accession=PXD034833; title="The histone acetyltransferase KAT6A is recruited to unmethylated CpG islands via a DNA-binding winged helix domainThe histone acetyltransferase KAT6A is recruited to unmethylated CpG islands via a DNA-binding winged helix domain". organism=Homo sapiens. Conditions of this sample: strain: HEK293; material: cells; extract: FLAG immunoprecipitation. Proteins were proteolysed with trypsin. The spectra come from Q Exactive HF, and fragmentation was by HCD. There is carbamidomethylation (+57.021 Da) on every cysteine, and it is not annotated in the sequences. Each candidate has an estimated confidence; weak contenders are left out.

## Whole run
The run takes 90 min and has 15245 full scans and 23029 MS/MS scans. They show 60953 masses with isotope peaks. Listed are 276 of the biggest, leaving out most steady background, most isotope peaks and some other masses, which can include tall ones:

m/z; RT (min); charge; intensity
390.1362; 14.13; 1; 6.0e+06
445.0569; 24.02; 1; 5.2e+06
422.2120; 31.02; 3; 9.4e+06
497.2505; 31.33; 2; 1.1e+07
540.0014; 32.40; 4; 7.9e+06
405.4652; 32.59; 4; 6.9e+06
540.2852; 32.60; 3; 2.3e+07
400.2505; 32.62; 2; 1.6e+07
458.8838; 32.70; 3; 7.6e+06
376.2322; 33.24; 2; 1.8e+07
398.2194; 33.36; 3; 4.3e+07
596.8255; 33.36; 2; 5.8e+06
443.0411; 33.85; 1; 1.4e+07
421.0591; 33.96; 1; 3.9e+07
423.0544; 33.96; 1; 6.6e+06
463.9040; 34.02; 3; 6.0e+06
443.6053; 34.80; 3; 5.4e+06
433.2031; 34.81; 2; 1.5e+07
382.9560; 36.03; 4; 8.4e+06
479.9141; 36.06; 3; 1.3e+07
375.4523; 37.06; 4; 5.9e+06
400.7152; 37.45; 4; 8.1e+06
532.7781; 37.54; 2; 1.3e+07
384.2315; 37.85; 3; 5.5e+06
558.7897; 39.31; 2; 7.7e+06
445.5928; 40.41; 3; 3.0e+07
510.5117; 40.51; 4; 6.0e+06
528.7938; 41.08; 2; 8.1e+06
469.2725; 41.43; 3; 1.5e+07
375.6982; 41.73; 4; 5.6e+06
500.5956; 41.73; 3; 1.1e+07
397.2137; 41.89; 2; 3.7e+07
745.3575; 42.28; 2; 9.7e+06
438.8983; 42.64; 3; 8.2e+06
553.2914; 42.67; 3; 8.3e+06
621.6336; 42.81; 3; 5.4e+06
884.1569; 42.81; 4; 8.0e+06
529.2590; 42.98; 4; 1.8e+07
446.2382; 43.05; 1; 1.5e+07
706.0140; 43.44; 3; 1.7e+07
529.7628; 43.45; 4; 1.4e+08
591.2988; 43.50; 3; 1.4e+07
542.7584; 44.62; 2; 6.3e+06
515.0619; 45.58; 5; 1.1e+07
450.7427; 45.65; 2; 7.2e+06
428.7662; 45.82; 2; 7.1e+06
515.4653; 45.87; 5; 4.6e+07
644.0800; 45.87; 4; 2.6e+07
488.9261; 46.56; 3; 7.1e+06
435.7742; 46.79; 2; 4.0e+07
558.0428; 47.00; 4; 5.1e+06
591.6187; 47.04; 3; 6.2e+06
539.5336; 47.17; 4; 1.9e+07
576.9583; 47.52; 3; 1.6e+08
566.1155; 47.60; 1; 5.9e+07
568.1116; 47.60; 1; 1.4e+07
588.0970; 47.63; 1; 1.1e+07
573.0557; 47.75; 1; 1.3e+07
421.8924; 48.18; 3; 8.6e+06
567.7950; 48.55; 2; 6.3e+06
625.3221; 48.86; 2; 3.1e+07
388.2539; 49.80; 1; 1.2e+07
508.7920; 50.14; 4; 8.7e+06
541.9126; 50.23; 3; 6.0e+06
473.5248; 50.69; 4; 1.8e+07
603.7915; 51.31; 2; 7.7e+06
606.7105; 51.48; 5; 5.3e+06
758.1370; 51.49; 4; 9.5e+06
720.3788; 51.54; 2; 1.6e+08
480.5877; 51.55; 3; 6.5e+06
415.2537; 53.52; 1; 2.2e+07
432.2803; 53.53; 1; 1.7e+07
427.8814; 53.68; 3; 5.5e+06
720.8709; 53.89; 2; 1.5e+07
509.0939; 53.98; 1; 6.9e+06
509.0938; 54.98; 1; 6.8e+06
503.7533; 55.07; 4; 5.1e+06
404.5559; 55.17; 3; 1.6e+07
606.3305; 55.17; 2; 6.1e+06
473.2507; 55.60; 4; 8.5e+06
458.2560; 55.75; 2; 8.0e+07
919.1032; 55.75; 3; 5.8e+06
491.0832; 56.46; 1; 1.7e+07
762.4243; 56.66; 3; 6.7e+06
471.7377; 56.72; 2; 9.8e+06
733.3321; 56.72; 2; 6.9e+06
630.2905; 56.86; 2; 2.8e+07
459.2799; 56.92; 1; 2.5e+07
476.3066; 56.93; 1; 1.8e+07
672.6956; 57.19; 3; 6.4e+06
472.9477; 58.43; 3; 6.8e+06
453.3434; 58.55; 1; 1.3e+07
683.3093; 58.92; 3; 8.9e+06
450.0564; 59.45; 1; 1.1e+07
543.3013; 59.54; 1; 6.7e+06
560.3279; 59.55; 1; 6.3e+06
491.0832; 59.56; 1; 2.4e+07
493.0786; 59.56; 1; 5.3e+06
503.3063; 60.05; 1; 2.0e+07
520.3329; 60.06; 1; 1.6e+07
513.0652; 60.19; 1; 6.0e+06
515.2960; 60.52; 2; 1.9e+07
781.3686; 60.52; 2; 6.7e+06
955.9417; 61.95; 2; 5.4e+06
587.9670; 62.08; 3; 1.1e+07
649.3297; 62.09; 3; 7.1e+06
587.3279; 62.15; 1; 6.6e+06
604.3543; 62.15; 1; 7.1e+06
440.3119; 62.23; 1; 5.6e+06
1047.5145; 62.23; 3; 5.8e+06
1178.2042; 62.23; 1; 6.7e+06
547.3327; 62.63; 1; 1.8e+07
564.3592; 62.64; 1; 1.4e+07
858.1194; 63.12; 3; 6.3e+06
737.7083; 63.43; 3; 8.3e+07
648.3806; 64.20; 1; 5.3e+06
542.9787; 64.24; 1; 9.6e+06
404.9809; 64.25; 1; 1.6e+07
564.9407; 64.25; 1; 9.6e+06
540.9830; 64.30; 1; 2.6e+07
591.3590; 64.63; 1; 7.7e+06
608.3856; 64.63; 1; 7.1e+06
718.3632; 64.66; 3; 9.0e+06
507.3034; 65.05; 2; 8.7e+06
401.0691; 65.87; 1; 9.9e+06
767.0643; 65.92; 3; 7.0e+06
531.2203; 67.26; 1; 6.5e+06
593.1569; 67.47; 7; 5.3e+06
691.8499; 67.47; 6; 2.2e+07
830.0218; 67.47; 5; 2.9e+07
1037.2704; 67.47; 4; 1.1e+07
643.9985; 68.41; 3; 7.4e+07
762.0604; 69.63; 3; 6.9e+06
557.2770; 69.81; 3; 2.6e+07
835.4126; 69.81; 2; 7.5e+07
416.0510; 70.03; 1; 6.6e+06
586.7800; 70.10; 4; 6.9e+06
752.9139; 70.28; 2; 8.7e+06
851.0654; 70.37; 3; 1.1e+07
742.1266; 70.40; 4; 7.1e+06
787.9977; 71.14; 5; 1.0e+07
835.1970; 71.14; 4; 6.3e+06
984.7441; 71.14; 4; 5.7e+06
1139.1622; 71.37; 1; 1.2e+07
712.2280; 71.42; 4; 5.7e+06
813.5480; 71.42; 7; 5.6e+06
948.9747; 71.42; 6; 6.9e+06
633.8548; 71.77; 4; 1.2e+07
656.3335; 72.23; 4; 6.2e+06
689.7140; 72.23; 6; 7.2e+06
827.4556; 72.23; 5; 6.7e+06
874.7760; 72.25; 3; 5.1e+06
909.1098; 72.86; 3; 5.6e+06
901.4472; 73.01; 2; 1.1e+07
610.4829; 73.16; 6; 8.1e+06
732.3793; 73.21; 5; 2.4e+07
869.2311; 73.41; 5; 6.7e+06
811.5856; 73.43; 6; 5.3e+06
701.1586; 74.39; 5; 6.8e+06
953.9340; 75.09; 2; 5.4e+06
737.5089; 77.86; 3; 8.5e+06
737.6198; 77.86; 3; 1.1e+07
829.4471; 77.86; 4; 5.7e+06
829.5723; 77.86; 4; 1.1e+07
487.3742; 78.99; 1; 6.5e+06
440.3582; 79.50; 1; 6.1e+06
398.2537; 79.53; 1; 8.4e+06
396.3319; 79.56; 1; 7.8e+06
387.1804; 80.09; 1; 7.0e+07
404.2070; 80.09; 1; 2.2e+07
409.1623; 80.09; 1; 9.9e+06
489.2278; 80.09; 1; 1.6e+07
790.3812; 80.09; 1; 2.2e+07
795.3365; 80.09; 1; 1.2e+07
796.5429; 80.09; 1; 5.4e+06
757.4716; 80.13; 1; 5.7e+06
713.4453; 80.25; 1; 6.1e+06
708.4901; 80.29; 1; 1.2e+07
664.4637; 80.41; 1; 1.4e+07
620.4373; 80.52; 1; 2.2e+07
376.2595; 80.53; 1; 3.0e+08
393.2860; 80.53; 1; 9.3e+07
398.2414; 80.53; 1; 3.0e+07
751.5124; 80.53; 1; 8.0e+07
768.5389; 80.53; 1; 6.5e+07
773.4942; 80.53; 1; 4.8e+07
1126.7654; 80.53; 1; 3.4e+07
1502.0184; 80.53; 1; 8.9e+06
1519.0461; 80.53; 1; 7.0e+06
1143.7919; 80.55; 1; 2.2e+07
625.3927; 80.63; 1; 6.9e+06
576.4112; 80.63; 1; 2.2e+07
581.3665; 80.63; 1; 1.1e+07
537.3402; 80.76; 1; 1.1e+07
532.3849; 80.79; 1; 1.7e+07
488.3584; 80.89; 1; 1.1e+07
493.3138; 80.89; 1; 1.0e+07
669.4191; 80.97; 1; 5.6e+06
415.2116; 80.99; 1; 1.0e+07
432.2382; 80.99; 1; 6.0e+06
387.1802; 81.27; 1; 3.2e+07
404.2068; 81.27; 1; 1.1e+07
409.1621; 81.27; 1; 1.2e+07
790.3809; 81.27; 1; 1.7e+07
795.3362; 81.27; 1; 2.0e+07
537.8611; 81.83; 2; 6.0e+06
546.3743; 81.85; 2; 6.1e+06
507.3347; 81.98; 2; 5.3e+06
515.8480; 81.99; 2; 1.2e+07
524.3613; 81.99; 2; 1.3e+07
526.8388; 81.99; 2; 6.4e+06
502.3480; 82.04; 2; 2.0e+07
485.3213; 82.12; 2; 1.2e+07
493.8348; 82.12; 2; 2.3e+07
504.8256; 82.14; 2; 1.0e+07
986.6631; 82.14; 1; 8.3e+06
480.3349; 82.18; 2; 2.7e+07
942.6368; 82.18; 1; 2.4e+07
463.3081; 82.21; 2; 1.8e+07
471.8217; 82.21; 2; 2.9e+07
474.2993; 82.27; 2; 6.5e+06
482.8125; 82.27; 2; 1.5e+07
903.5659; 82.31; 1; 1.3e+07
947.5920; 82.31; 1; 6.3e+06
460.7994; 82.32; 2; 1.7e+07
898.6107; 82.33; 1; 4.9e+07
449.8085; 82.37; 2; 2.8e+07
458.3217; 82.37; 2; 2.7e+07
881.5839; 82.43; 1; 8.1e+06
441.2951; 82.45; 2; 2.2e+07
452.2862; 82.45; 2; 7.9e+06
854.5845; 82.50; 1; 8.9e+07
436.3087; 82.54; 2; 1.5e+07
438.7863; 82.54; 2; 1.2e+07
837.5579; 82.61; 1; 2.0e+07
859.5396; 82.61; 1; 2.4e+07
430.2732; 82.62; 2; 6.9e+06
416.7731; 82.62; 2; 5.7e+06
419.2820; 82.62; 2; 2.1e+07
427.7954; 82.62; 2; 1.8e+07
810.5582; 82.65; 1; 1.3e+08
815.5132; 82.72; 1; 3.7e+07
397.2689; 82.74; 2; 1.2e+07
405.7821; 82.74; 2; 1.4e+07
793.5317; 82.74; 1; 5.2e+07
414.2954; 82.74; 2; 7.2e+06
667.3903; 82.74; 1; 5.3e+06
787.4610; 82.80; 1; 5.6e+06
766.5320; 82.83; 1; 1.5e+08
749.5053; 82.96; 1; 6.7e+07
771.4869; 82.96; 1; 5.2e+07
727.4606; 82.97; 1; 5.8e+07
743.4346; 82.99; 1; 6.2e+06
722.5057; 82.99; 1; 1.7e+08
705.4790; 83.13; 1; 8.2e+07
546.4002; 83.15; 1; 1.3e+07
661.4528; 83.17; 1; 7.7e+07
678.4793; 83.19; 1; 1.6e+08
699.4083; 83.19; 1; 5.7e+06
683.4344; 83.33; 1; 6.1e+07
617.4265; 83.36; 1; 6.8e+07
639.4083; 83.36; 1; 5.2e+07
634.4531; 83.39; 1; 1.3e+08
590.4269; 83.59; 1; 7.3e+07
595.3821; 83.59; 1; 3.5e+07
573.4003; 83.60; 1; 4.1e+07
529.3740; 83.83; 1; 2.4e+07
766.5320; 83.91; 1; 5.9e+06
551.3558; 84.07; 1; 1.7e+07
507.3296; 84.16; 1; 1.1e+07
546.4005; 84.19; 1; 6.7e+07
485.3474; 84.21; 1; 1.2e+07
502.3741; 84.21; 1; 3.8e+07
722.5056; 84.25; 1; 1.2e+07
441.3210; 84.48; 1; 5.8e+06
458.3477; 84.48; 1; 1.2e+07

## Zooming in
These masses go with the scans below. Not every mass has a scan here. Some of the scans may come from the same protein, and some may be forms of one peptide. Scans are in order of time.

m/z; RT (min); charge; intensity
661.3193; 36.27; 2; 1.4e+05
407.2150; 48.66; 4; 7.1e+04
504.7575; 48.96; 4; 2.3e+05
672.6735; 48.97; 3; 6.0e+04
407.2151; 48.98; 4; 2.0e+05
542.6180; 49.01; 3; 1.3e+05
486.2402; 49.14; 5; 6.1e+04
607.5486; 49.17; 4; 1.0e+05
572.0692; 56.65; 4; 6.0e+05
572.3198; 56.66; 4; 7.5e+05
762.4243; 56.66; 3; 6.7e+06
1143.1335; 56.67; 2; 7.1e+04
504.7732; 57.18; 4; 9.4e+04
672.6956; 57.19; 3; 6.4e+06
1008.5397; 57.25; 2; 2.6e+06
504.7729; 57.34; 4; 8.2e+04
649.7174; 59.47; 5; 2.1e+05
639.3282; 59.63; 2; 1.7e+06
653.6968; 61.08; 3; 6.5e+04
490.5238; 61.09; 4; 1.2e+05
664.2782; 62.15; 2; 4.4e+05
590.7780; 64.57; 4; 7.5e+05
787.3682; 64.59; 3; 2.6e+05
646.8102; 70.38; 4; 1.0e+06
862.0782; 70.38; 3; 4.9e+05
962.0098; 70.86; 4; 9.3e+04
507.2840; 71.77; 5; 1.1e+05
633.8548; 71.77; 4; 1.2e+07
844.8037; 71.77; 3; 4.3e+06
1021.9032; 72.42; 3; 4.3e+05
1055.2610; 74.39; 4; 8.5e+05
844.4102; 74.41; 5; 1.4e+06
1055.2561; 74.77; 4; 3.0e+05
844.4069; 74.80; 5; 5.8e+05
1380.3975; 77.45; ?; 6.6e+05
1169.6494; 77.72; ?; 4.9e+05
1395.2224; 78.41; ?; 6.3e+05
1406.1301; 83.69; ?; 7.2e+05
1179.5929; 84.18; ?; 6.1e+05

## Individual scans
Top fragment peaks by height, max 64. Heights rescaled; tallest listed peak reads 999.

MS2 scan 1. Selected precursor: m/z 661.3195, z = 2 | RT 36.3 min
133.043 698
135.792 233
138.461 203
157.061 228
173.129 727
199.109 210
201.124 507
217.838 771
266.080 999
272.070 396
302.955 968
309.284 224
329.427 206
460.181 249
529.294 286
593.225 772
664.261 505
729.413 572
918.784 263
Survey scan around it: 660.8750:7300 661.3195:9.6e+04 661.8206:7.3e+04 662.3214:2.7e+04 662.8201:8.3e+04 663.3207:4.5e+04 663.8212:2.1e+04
What each peak is:
ion	m/z
y2	266.080
y5	593.225
y6	664.261
b2	201.124
b7	729.413
a2	173.129
internal PT	199.109
immonium C(cam)	133.043
Possible sequences:
1. TVEKTVAPTECS, very likely
Protein: Immunoglobulin lambda-1 light chain (P0DOX8) (or a close relative)

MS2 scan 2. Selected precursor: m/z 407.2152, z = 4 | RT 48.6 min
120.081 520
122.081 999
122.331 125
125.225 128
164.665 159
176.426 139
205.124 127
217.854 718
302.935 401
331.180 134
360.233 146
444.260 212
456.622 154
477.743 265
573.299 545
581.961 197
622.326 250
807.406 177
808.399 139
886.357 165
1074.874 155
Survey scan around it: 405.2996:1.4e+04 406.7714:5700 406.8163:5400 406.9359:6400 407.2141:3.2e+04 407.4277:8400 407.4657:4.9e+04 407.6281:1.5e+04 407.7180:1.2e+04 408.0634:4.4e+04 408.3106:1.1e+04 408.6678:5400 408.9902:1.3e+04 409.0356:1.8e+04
What each peak is:
ion	m/z
y3	360.233
y5	622.326
y7	807.406
y8^2	477.743
b4	444.260
b5	573.299
immonium F	120.081
Possible sequences:
1. SRSIEVFGQFN(deam)GKR, very likely
Protein: Complement component C9 (C9, P02748)

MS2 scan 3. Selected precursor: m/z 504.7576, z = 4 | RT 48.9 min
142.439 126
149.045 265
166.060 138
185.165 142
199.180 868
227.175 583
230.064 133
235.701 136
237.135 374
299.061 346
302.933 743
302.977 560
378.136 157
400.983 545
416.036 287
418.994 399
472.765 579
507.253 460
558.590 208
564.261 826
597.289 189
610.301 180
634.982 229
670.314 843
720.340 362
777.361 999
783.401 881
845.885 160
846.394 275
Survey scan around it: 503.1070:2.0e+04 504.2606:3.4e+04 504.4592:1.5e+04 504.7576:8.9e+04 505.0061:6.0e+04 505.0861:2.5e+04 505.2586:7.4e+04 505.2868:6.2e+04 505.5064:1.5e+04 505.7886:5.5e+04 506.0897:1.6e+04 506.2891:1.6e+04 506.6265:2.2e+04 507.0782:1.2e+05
What each peak is:
ion	m/z
y8^2	472.765
y10^2	610.301
y12^2	720.340
y13^2	777.361
y14^2	845.885
y14^3	564.261
y15^3	597.289
y16^3	634.982
b2	227.175
a2	199.180
internal VH	237.135
y14^2 isotope	846.394
Possible sequences:
1. LIVHNGYCDGRSERNLL, very likely
Protein: Retinol-binding protein 4 (RBP4, P02753)

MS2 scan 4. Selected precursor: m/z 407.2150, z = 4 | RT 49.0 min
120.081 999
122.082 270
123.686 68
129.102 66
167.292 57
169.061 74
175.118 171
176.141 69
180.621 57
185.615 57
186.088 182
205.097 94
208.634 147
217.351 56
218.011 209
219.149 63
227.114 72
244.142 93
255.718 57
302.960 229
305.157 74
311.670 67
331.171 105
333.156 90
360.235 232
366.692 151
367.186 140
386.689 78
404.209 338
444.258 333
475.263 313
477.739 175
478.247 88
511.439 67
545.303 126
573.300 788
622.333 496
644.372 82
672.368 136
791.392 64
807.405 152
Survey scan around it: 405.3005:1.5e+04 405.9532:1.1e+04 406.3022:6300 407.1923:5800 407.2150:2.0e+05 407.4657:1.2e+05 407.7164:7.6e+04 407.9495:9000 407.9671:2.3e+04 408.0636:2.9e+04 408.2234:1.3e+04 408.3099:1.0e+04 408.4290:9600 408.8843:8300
Same precursor as scan 2 and at about the same time. Shared peaks include scan 2's b4, b5, y3, y5, y7 and y8^2.
What each peak is:
ion	m/z
y1	175.118
y3	360.235
y3^2	180.621
y4	475.263
y5	622.333
y5^2	311.670
y7	807.405
y7^2	404.209
y8^2	477.739
b2	244.142
b3	331.171
b4	444.258
b5	573.300
b6	672.368
y6-NH3^2	367.186
b2-NH3	227.114
a5	545.303
a6	644.372
internal GQ	186.088
internal FG	205.097
internal FGQ	333.156
immonium F	120.081
Possible sequences:
1. SRSIEVFGQFN(deam)GKR, near certain
Protein: Complement component C9 (C9, P02748)

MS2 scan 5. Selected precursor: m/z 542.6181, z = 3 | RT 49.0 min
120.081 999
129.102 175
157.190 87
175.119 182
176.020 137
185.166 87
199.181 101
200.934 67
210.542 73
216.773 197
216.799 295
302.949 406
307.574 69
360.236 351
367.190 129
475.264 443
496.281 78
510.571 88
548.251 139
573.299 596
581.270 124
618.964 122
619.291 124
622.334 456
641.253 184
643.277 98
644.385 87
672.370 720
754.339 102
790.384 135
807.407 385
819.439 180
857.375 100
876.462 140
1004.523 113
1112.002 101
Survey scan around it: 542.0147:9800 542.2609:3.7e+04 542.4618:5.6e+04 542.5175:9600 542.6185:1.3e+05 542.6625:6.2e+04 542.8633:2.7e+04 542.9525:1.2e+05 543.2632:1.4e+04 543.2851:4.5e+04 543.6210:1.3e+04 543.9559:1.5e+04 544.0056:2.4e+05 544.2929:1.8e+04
The same neutral mass as scan 2, at another charge and at about the same time. The peaks in common include that scan's b5, y3, y5 and y7.
What each peak is:
ion	m/z
y1	175.119
y3	360.236
y4	475.264
y5	622.334
y7	807.407
b5	573.299
b6	672.370
b7	819.439
b8	876.462
b9	1004.523
y6-NH3^2	367.190
y7-NH3	790.384
immonium F	120.081
Possible sequences:
1. SRSIEVFGQFN(deam)GKR, near certain
Protein: Complement component C9 (C9, P02748)

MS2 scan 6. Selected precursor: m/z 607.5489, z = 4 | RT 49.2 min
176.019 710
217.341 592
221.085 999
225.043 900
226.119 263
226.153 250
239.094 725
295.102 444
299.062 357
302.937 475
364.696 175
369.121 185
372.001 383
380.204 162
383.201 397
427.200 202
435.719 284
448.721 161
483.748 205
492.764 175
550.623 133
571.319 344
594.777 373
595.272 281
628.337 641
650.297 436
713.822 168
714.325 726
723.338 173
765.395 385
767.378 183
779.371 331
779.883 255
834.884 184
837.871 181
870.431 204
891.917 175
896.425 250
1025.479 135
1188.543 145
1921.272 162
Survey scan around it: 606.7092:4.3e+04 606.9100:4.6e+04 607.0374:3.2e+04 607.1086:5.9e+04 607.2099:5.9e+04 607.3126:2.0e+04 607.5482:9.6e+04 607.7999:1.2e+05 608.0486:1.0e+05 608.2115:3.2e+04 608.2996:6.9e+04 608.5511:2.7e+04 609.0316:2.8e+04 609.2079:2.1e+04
What each peak is:
ion	m/z
y5	571.319
y6	628.337
y7	765.395
y7^2	383.201
y8	896.425
y8^2	448.721
y9	1025.479
y10	1188.543
y10^2	594.777
y13^2	779.371
y15^2	891.917
b2	226.153
b7	870.431
b7^2	435.719
y11-NH3^2	650.297
y12-H2O^2	713.822
y12-NH3^2	714.325
y14-NH3^2	834.884
b7-NH3^2	427.200
b8-NH3^2	483.748
internal PQ	226.119
Possible sequences:
1. KPKMCPQLQQYEMHGPEGLR, very likely
Protein: Alpha-2-macroglobulin (A2M, P01023)

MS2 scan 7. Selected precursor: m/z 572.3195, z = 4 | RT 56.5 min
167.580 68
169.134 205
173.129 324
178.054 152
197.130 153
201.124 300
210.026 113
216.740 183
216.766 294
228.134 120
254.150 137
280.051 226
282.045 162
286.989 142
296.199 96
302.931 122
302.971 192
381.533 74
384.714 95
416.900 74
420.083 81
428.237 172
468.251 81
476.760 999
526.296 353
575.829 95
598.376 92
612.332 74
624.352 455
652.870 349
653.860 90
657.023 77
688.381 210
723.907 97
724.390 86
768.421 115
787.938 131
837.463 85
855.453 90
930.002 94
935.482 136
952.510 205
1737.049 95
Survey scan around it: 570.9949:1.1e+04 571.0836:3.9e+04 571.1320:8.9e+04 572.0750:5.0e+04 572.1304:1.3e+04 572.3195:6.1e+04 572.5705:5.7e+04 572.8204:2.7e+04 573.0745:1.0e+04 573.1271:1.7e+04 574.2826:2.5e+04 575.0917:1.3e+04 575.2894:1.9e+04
What each peak is:
ion	m/z
y5	598.376
y7	855.453
y7^2	428.237
y8	952.510
y8^2	476.760
y9^2	526.296
y10^2	575.829
y11^2	624.352
y12^2	652.870
y13^2	688.381
y14^2	723.907
y16^2	787.938
y17^2	837.463
b2	201.124
b6	612.332
b8	768.421
y8-NH3	935.482
y8-NH3^2	468.251
a2	173.129
internal PV-CO	169.134
internal PV	197.130
internal VQ	228.134
internal GPV	254.150
Possible sequences:
1. TVVQPSVGAAAGPVVPPCPGRIR isolated at M+1, near certain
Protein: Alpha-2-HS-glycoprotein (AHSG, P02765)

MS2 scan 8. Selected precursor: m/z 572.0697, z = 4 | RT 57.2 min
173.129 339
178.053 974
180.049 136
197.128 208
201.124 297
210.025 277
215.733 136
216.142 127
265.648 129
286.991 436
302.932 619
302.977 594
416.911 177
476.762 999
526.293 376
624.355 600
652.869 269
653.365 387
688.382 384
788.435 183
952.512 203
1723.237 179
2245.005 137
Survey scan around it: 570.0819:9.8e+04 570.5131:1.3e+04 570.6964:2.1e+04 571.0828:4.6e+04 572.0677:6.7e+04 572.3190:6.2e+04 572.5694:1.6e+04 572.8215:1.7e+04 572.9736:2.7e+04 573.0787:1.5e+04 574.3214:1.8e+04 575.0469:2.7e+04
What each peak is:
ion	m/z
y8	952.512
y8^2	476.762
y9^2	526.293
y11^2	624.355
y12^2	652.869
y13^2	688.382
b2	201.124
a2	173.129
internal PV	197.128
y12^2 isotope	653.365
Possible sequences:
1. TVVQPSVGAAAGPVVPPCPGRIR, very likely
Protein: Alpha-2-HS-glycoprotein (AHSG, P02765)

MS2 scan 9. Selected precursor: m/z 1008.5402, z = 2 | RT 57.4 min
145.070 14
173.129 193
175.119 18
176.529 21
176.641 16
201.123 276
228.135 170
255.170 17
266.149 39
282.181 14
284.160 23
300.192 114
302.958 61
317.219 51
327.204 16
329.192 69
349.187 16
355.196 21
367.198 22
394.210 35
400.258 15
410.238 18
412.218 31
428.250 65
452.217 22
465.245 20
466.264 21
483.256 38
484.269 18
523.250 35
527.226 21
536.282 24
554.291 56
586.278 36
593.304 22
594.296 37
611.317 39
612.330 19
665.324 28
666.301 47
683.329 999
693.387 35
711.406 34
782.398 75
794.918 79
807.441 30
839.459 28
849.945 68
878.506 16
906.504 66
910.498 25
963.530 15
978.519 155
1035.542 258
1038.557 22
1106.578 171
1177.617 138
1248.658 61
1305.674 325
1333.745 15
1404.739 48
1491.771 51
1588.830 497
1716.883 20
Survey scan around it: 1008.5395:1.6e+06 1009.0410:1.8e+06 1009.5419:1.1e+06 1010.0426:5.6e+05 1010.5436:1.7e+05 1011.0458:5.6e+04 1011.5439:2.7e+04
What each peak is:
ion	m/z
y1	175.119
y3	329.192
y5	586.278
y6	683.329
y7	782.398
y9	978.519
y10	1035.542
y11	1106.578
y12	1177.617
y13	1248.658
y14	1305.674
y15	1404.739
y16	1491.771
y17	1588.830
y17^2	794.918
y18	1716.883
b2	201.123
b3	300.192
b4	428.250
b6	612.330
b7	711.406
b9	839.459
b10	910.498
b12	1038.557
b15	1333.745
y6-NH3	666.301
y18-H2O^2	849.945
b3-H2O	282.181
b4-H2O	410.238
b7-H2O	693.387
b11-H2O	963.530
a2	173.129
a4	400.258
internal VQ	228.135
internal PSV-H2O	266.149
internal PSV	284.160
internal VVQ	327.204
internal VQPS	412.218
internal PSVGAA	483.256
Possible sequences:
1. TVVQPSVGAAAGPVVPPCPGR, near certain
Protein: Alpha-2-HS-glycoprotein (AHSG, P02765)

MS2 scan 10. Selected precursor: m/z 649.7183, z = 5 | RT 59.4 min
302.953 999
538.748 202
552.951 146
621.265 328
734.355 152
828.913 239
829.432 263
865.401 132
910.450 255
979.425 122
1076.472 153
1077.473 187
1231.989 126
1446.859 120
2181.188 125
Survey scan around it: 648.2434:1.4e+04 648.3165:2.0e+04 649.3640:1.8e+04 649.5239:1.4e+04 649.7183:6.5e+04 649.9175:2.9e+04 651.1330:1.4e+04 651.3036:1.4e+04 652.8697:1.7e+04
What each peak is:
ion	m/z
y6	621.265
y7	734.355
y8	865.401
y9	979.425
y10	1076.472
y10^2	538.748
b15^2	828.913
b15^3	552.951
b16^2	910.450
y10 isotope	1077.473
Possible sequences:
1. CKEVKVEKPTADAEAYVFTPNMICAGGEK isolated at M+2, very likely
Protein: Complement C1s subcomponent (C1S, P09871)

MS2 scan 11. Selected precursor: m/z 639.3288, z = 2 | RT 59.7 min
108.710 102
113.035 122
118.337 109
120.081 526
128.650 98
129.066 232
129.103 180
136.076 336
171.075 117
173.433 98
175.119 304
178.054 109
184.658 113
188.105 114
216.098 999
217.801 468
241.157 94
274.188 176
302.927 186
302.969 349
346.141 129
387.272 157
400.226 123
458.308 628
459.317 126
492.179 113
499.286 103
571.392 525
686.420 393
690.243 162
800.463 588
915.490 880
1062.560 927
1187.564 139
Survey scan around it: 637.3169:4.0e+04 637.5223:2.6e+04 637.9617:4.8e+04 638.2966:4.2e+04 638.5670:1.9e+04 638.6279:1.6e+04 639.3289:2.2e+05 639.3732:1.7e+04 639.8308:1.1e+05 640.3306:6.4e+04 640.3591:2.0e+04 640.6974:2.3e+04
What each peak is:
ion	m/z
y1	175.119
y2	274.188
y3	387.272
y4	458.308
y5	571.392
y6	686.420
y7	800.463
y8	915.490
y9	1062.560
b2	216.098
b3-NH3	346.141
b6-NH3	690.243
a2	188.105
immonium F	120.081
Possible sequences:
1. TNFDNDIALVR, near certain
Protein: Complement C1s subcomponent (C1S, P09871)

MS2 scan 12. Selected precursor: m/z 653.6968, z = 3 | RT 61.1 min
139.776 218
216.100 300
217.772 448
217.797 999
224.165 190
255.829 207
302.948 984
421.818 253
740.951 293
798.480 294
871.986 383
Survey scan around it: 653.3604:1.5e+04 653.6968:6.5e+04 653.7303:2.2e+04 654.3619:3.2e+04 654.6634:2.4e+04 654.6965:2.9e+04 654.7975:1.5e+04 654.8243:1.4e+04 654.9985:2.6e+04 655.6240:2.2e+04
What each peak is:
ion	m/z
y13^2	740.951
y15^2	871.986
b2	216.100
Possible sequences:
1. TNFDNDIALVRLKDPVK isolated at M+1, toss-up
Protein: Complement C1s subcomponent (C1S, P09871), if the peptide is right

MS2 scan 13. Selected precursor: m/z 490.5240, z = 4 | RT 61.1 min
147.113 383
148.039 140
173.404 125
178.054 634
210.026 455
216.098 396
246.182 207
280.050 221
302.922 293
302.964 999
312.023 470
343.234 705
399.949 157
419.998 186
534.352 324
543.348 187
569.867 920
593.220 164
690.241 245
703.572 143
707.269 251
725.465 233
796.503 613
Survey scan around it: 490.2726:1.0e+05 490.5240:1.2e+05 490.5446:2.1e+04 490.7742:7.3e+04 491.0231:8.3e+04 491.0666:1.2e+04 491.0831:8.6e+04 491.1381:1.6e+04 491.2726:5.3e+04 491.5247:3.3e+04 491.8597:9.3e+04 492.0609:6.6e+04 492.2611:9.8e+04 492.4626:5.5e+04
What each peak is:
ion	m/z
y1	147.113
y2	246.182
y3	343.234
y9^2	534.352
y10^2	569.867
b2	216.098
b6	707.269
b6-NH3	690.241
Possible sequences:
1. TNFDNDIALVRLKDPVK isolated at M+1, very likely
Protein: Complement C1s subcomponent (C1S, P09871)

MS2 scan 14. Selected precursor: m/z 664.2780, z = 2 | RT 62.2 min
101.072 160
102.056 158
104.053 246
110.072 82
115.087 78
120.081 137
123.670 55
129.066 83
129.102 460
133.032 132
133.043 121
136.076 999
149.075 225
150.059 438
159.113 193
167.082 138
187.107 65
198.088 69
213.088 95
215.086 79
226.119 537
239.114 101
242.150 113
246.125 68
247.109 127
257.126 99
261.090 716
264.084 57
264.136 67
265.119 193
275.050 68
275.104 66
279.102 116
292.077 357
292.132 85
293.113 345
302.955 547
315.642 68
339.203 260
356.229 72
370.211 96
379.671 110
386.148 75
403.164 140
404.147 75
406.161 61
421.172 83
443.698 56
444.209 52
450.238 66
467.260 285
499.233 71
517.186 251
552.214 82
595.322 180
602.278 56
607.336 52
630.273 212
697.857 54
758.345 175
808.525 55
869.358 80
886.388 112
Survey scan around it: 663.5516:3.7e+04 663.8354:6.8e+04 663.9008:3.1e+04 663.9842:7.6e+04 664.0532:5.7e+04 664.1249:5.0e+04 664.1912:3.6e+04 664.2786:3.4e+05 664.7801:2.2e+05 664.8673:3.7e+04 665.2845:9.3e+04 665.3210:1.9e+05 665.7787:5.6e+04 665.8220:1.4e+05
What each peak is:
ion	m/z
y1	150.059
y2	279.102
b2	292.077
b4	517.186
b5	630.273
b6	758.345
b7	886.388
y2-H2O	261.090
y4-H2O	552.214
b7-NH3	869.358
a2	264.084
a5	602.278
internal PQL	339.203
internal CPQ	386.148
internal QYE	421.172
internal PQLQ	467.260
internal CPQL	499.233
internal PQLQQ	595.322
immonium Q	101.072
immonium E	102.056
immonium M	104.053
immonium C(cam)	133.043
immonium Y	136.076
Possible sequences:
1. MCPQLQQYEM, near certain
Protein: Alpha-2-macroglobulin (A2M, P01023)

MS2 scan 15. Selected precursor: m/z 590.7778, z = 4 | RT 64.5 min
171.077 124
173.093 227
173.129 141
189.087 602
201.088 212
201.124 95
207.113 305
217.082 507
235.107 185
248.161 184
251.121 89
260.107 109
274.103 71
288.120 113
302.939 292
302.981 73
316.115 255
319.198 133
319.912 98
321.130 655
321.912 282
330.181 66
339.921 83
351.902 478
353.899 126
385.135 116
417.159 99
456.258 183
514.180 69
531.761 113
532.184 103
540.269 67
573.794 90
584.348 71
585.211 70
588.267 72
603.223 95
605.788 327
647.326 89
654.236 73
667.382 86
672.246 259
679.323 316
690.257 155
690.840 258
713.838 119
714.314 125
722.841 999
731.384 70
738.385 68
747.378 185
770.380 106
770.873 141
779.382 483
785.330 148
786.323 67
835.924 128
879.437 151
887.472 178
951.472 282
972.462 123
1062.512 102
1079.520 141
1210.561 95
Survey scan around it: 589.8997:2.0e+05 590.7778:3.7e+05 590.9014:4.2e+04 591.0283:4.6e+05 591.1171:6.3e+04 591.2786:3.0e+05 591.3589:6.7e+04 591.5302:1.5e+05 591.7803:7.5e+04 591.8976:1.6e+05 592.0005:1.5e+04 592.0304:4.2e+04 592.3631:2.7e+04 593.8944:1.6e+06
What each peak is:
ion	m/z
y2	248.161
y3	319.198
y4	456.258
y5	584.348
y6	731.384
y8	951.472
y9	1079.520
y9^2	540.269
y10	1210.561
y10^2	605.788
y11^2	679.323
y12^2	722.841
y13^2	779.382
y14^2	835.924
y15^2	879.437
y17^2	972.462
b2	217.082
b3	288.120
b4	417.159
b5	532.184
b6	603.223
b7	690.257
y8-CH4SO	887.472
y9-NH3	1062.512
y9-NH3^2	531.761
y10-CH4SO^2	573.794
y11-CH4SO^2	647.326
y12-CH4SO^2	690.840
y12-H2O^2	713.838
y12-NH3^2	714.314
y13-CH4SO^2	747.378
y13-H2O^2	770.380
y13-NH3^2	770.873
b5-H2O	514.180
b6-H2O	585.211
b7-H2O	672.246
b8-H2O	785.330
a2	189.087
internal AT	173.093
internal SL-CO	173.129
internal EA	201.088
internal SL	201.124
internal SF-CO	207.113
internal SF	235.107
internal MQ	260.107
internal DAS	274.103
internal AED	316.115
Possible sequences:
1. SEAEDASLLSFMQGYM(ox)KHATK, near certain
Protein: Apolipoprotein C-III (APOC3, P02656)

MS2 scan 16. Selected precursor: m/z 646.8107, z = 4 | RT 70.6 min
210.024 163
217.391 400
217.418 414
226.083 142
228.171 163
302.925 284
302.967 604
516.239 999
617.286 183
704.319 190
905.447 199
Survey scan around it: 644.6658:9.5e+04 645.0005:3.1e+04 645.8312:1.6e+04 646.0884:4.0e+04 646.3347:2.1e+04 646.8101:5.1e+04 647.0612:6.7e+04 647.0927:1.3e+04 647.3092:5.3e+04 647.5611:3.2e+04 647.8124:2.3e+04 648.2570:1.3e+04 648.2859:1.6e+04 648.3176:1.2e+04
What each peak is:
ion	m/z
y4	516.239
y5	617.286
y6	704.319
b2	228.171
b7	905.447
Possible sequences:
1. VKNYVDWIMKTMQENSTPRED, very likely
Protein: Complement C1s subcomponent (C1S, P09871)

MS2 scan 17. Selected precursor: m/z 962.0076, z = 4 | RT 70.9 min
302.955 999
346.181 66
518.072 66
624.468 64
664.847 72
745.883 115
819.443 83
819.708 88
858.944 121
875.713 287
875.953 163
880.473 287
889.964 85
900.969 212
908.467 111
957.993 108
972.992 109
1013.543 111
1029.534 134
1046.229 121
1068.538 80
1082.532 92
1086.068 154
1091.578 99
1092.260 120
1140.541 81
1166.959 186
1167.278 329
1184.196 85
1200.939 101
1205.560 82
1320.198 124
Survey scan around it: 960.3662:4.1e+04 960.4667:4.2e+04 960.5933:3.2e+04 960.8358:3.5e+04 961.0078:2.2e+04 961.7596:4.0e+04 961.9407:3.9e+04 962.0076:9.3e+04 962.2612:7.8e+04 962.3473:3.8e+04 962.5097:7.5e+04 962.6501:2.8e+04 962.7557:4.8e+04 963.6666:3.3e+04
What each peak is:
ion	m/z
y13^2	745.883
y15^2	858.944
y16^2	908.467
y17^2	972.992
y18^2	1029.534
y19^2	1086.068
y23^2	1320.198
y23^3	880.473
y28^3	1091.578
y30^3	1166.959
b3	346.181
b9	1068.538
Possible sequences:
1. MLTPEHVFIHPGWKLLEVPEGRTNFDNDIALVR isolated at M+1, very likely
Protein: Complement C1s subcomponent (C1S, P09871)

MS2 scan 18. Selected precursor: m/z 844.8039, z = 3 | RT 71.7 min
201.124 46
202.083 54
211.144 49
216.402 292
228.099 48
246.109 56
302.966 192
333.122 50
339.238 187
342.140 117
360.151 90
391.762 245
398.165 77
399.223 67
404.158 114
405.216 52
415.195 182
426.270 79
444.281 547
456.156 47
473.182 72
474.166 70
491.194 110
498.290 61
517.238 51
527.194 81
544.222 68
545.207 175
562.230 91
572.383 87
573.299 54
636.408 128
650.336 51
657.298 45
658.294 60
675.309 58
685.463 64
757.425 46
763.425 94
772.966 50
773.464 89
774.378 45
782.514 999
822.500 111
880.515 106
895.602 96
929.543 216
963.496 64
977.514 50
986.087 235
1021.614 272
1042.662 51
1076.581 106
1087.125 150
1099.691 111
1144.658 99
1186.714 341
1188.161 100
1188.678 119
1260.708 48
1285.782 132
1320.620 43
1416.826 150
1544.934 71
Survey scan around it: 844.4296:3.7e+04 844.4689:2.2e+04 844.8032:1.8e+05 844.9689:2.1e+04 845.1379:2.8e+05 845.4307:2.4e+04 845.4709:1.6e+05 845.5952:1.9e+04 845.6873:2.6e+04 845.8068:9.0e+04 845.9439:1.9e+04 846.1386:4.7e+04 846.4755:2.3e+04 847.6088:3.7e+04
What each peak is:
ion	m/z
y4	444.281
y5	572.383
y6	685.463
y7	782.514
y7^2	391.762
y8	895.602
y9	1042.662
y10	1099.691
y11	1186.714
y12	1285.782
y13	1416.826
y14	1544.934
y14^2	772.966
y15^2	822.500
y17^2	929.543
y18^2	986.087
y19^2	1021.614
y20^2	1087.125
b3	246.109
b4	360.151
b5	491.194
b6	562.230
b7	675.309
b8	774.378
y4-H2O	426.270
b3-H2O	228.099
b4-H2O	342.140
b5-H2O	473.182
b5-NH3	474.166
b6-H2O	544.222
b6-NH3	545.207
b7-H2O	657.298
b7-NH3	658.294
internal TV	201.124
internal SN	202.083
internal IP	211.144
internal SNM	333.122
internal PLK	339.238
internal AIVD	399.223
internal ASNM	404.158
internal SGFI	405.216
internal PLKPTV	636.408
y14^2 isotope	773.464
Possible sequences:
1. SASNMAIVDVKMVSGFIPLKPTVK, near certain
Protein: Alpha-2-macroglobulin (A2M, P01023)

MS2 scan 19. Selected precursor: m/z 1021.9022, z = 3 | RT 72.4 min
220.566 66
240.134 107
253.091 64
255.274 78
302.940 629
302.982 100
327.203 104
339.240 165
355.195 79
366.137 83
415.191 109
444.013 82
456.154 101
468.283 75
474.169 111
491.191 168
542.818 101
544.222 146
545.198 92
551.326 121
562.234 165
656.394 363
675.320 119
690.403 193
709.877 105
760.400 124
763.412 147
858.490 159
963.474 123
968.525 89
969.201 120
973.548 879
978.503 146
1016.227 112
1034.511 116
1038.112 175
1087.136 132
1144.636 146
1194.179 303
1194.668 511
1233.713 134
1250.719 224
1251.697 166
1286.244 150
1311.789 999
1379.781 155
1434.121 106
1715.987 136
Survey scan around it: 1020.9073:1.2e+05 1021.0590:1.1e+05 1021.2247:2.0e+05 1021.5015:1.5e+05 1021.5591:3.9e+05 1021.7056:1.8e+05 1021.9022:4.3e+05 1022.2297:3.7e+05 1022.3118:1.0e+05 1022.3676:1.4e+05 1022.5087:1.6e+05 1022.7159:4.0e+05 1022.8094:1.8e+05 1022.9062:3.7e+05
What each peak is:
ion	m/z
y8	973.548
y9^2	551.326
y11	1311.789
y11^2	656.394
y15	1715.987
y15^2	858.490
y19^2	1087.136
y20^2	1144.636
y21^2	1194.179
y22^2	1250.719
y23^2	1286.244
b5	491.191
b6	562.234
b7	675.320
y9-NH3^2	542.818
b5-NH3	474.169
b6-H2O	544.222
b6-NH3	545.198
internal KPT	327.203
internal PLK	339.240
Possible sequences:
1. SASNMAIVDVKMVSGFIPLKPTVKMLER isolated at M+2, very likely
Protein: Alpha-2-macroglobulin (A2M, P01023)

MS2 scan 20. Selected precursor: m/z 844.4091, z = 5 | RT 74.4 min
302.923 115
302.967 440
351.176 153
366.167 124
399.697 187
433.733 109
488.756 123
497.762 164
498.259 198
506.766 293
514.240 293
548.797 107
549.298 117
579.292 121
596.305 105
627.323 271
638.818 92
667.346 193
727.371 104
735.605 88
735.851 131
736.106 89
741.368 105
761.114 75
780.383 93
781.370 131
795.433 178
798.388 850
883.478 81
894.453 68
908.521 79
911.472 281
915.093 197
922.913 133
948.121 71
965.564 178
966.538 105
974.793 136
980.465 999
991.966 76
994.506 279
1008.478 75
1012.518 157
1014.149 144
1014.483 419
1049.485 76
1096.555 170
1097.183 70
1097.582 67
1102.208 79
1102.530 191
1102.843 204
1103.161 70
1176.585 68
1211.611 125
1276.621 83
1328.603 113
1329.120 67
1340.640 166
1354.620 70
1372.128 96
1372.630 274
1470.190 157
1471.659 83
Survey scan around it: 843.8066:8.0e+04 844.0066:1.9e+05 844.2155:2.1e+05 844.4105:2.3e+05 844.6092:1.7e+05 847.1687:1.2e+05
What each peak is:
ion	m/z
y5	596.305
y6	667.346
y7	795.433
y8	908.521
y10^2	548.797
y11	1211.611
y12	1340.640
y13^2	727.371
y23^2	1328.603
y24^2	1372.128
y24^3	915.093
y25^3	948.121
y26^2	1470.190
y26^3	980.465
y27^3	1014.149
b3	351.176
b4	514.240
b5	627.323
b6	741.368
b7	798.388
b7^2	399.697
b8	911.472
b9	1012.518
b9^2	506.766
b11	1276.621
b11^2	638.818
b14^2	780.383
b29^3	1103.161
b7-NH3	781.370
b8-NH3	894.453
b9-H2O	994.506
b9-H2O^2	497.762
b10-H2O^2	579.292
b24-H2O^2	1372.630
a8	883.478
internal TYT	366.167
b9-H2O^2 isotope	498.259
y10^2 isotope	549.298
y27^3 isotope	1014.483
Possible sequences:
1. HNVYINGITYTPVSSTNEKDMYSFLEDMGLKAFTNSK isolated at M+3, near certain
Protein: Alpha-2-macroglobulin (A2M, P01023)

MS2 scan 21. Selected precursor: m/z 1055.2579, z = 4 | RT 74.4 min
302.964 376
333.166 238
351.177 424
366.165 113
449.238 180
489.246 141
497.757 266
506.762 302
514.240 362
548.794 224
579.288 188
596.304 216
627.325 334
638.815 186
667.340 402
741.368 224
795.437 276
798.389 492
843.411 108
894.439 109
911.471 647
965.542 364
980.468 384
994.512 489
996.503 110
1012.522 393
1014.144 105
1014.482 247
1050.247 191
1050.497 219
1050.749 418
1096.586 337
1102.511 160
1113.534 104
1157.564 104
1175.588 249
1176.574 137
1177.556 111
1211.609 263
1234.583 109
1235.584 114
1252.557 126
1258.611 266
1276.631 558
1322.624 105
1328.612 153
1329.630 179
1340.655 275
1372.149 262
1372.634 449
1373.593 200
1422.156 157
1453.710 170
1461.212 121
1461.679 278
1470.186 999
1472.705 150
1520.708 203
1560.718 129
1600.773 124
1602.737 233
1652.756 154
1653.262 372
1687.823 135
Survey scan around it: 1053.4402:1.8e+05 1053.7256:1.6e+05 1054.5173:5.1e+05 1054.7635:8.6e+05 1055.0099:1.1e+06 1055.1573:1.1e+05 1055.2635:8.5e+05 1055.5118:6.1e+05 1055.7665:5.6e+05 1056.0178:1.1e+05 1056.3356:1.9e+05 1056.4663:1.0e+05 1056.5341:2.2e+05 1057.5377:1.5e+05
What each peak is:
ion	m/z
y4	449.238
y5	596.304
y6	667.340
y7	795.437
y9	965.542
y10	1096.586
y10^2	548.794
y11	1211.609
y12	1340.655
y13	1453.710
y15	1687.823
y20^2	1177.556
y21^2	1234.583
y23^2	1328.612
y24^2	1372.149
y26^2	1470.186
y26^3	980.468
y27^2	1520.708
y27^3	1014.144
y29^2	1652.756
b3	351.177
b4	514.240
b5	627.325
b6	741.368
b7	798.389
b8	911.471
b9	1012.522
b9^2	506.762
b10	1175.588
b11	1276.631
b11^2	638.815
b22^3	843.411
y5-NH3	579.288
y12-H2O	1322.624
y26-H2O^2	1461.212
y26-NH3^2	1461.679
b3-H2O	333.166
b8-NH3	894.439
b9-H2O	994.512
b9-H2O^2	497.757
b10-H2O	1157.564
b11-H2O	1258.611
b24-H2O^2	1372.634
precursor-NH3^4	1050.247
internal TYT	366.165
y27^3 isotope	1014.482
precursor-NH3^4 isotope	1050.497
precursor-NH3^4 2nd isotope	1050.749
y29^2 isotope	1653.262
Possible sequences:
1. HNVYINGITYTPVSSTNEKDMYSFLEDMGLKAFTNSK isolated at M+3, likely
2. HNVYINGITYTPVSSTN(deam)EKDMYSFLEDMGLKAFTNSK isolated at M+2, long shot
The extra dalton could be deamidation or an isotope peak.
Protein: Alpha-2-macroglobulin (A2M, P01023)

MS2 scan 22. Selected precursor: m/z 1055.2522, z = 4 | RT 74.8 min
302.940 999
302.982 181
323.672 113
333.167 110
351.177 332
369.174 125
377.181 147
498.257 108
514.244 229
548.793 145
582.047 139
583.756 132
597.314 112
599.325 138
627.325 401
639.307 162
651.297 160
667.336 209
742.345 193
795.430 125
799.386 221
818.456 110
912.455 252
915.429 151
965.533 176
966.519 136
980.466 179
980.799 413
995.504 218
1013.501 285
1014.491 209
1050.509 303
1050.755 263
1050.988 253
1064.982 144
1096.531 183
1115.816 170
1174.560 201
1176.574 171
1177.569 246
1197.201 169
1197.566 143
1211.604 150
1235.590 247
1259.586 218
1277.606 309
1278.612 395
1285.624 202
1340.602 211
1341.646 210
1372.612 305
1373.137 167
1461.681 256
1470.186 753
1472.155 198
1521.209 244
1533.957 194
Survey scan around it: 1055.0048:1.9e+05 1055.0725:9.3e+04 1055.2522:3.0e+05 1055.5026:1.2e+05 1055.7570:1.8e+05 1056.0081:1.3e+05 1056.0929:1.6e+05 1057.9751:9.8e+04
What each peak is:
ion	m/z
y6	667.336
y7	795.430
y9	965.533
y10^2	548.793
y11	1211.604
y20^2	1177.569
y26^2	1470.186
y26^3	980.466
b3	351.177
b4	514.244
b5	627.325
b6	742.345
b7	799.386
b8	912.455
b9	1013.501
b10	1176.574
b11	1277.606
b11^2	639.307
y11-H2O^2	597.314
y26-NH3^2	1461.681
b3-H2O	333.167
b9-H2O	995.504
b9-H2O^2	498.257
b11-H2O	1259.586
b21-H2O^2	1174.560
b24-H2O^2	1373.137
a5	599.325
precursor-NH3^4	1050.509
internal NVY	377.181
y26^3 isotope	980.799
precursor-NH3^4 isotope	1050.755
b11 isotope	1278.612
Possible sequences:
1. HNVYIN(deam)GITYTPVSSTNEKDMYSFLEDMGLKAFTNSK isolated at M+2, very likely
Protein: Alpha-2-macroglobulin (A2M, P01023)

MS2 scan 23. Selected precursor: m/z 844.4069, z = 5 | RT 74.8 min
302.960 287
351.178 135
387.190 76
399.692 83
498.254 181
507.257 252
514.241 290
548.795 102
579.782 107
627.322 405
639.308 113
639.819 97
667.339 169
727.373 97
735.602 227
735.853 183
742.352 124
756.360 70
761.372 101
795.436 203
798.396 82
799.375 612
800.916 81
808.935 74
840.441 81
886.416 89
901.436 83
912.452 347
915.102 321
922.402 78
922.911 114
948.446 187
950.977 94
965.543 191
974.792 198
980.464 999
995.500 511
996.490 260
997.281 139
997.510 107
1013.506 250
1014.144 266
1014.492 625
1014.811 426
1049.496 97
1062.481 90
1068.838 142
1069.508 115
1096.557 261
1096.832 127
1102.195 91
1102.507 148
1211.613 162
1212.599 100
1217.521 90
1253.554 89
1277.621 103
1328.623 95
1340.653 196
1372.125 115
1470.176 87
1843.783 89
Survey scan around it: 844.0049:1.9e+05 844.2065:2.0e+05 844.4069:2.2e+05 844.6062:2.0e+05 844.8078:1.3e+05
What each peak is:
ion	m/z
y6	667.339
y7	795.436
y9	965.543
y10^2	548.795
y11	1211.613
y12	1340.653
y13^2	727.373
y14^2	800.916
y23^2	1328.623
y24^2	1372.125
y24^3	915.102
y26^2	1470.176
y26^3	980.464
y27^3	1014.144
y29^3	1102.195
b3	351.178
b4	514.241
b5	627.322
b6	742.352
b7	799.375
b8	912.452
b9	1013.506
b9^2	507.257
b11	1277.621
b11^2	639.308
b9-H2O	995.500
b9-H2O^2	498.254
b10-H2O^2	579.782
internal N(deam)GIT	387.190
Possible sequences:
1. HNVYIN(deam)GITYTPVSSTNEKDMYSFLEDMGLKAFTNSK isolated at M+2, very likely
Protein: Alpha-2-macroglobulin (A2M, P01023)

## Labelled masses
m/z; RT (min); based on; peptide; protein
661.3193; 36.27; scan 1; TVEKTVAPTECS; Immunoglobulin lambda-1 light chain (P0DOX8) (or a close relative)
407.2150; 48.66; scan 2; SRSIEVFGQFN(deam)GKR; C9
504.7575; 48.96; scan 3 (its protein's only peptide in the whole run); LIVHNGYCDGRSERNLL; RBP4 (rests on one peptide)
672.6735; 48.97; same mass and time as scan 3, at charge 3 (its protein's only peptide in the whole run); LIVHNGYCDGRSERNLL; RBP4 (rests on one peptide)
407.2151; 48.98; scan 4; SRSIEVFGQFN(deam)GKR; C9
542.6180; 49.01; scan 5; SRSIEVFGQFN(deam)GKR; C9
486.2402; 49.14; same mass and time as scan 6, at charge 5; KPKMCPQLQQYEMHGPEGLR; A2M
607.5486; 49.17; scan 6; KPKMCPQLQQYEMHGPEGLR; A2M
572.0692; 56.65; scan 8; TVVQPSVGAAAGPVVPPCPGRIR; AHSG
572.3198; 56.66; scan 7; TVVQPSVGAAAGPVVPPCPGRIR isolated at M+1; AHSG
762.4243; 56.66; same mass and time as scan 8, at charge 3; TVVQPSVGAAAGPVVPPCPGRIR; AHSG
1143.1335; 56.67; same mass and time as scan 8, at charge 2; TVVQPSVGAAAGPVVPPCPGRIR; AHSG
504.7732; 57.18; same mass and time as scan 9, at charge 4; TVVQPSVGAAAGPVVPPCPGR; AHSG
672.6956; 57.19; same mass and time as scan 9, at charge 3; TVVQPSVGAAAGPVVPPCPGR; AHSG
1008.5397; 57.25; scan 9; TVVQPSVGAAAGPVVPPCPGR; AHSG
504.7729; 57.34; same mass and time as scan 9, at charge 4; TVVQPSVGAAAGPVVPPCPGR; AHSG
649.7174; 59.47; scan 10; CKEVKVEKPTADAEAYVFTPNMICAGGEK isolated at M+2; C1S
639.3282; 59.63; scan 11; TNFDNDIALVR; C1S
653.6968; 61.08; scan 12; TNFDNDIALVRLKDPVK isolated at M+1 (uncertain); C1S, if the peptide is right
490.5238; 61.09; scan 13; TNFDNDIALVRLKDPVK isolated at M+1; C1S
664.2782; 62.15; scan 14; MCPQLQQYEM; A2M
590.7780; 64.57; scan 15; SEAEDASLLSFMQGYM(ox)KHATK; APOC3
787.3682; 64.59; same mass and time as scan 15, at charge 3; SEAEDASLLSFMQGYM(ox)KHATK; APOC3
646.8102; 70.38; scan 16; VKNYVDWIMKTMQENSTPRED; C1S
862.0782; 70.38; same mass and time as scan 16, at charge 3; VKNYVDWIMKTMQENSTPRED; C1S
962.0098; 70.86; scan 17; MLTPEHVFIHPGWKLLEVPEGRTNFDNDIALVR isolated at M+1; C1S
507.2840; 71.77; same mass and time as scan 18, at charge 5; SASNMAIVDVKMVSGFIPLKPTVK; A2M
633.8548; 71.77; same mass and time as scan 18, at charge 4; SASNMAIVDVKMVSGFIPLKPTVK; A2M
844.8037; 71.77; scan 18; SASNMAIVDVKMVSGFIPLKPTVK; A2M
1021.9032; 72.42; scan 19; SASNMAIVDVKMVSGFIPLKPTVKMLER isolated at M+2; A2M
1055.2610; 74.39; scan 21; HNVYINGITYTPVSSTNEKDMYSFLEDMGLKAFTNSK isolated at M+3 (uncertain); A2M
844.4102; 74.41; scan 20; HNVYINGITYTPVSSTNEKDMYSFLEDMGLKAFTNSK isolated at M+3; A2M
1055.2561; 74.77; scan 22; HNVYIN(deam)GITYTPVSSTNEKDMYSFLEDMGLKAFTNSK isolated at M+2; A2M
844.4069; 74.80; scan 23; HNVYIN(deam)GITYTPVSSTNEKDMYSFLEDMGLKAFTNSK isolated at M+2; A2M
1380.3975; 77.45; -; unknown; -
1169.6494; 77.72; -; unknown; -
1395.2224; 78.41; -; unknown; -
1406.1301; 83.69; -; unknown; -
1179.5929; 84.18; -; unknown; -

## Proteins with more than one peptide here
- Scans 6, 14, 18, 19, 20, 21, 22 and 23: 5 peptides of Alpha-2-macroglobulin (A2M, P01023). These scans cover residues 646-682, 685-704 and 1374-1401 of its 1474 residues.
- Scans 7, 8 and 9: 2 peptides of Alpha-2-HS-glycoprotein (AHSG, P02765). These scans cover residues 341-363 of its 367 residues.
- Scans 10, 11, 13, 16 and 17: 5 peptides of Complement C1s subcomponent (C1S, P09871). These scans cover residues 502-540, 595-623 and 668-688 of its 688 residues. Scan 12 may belong here too.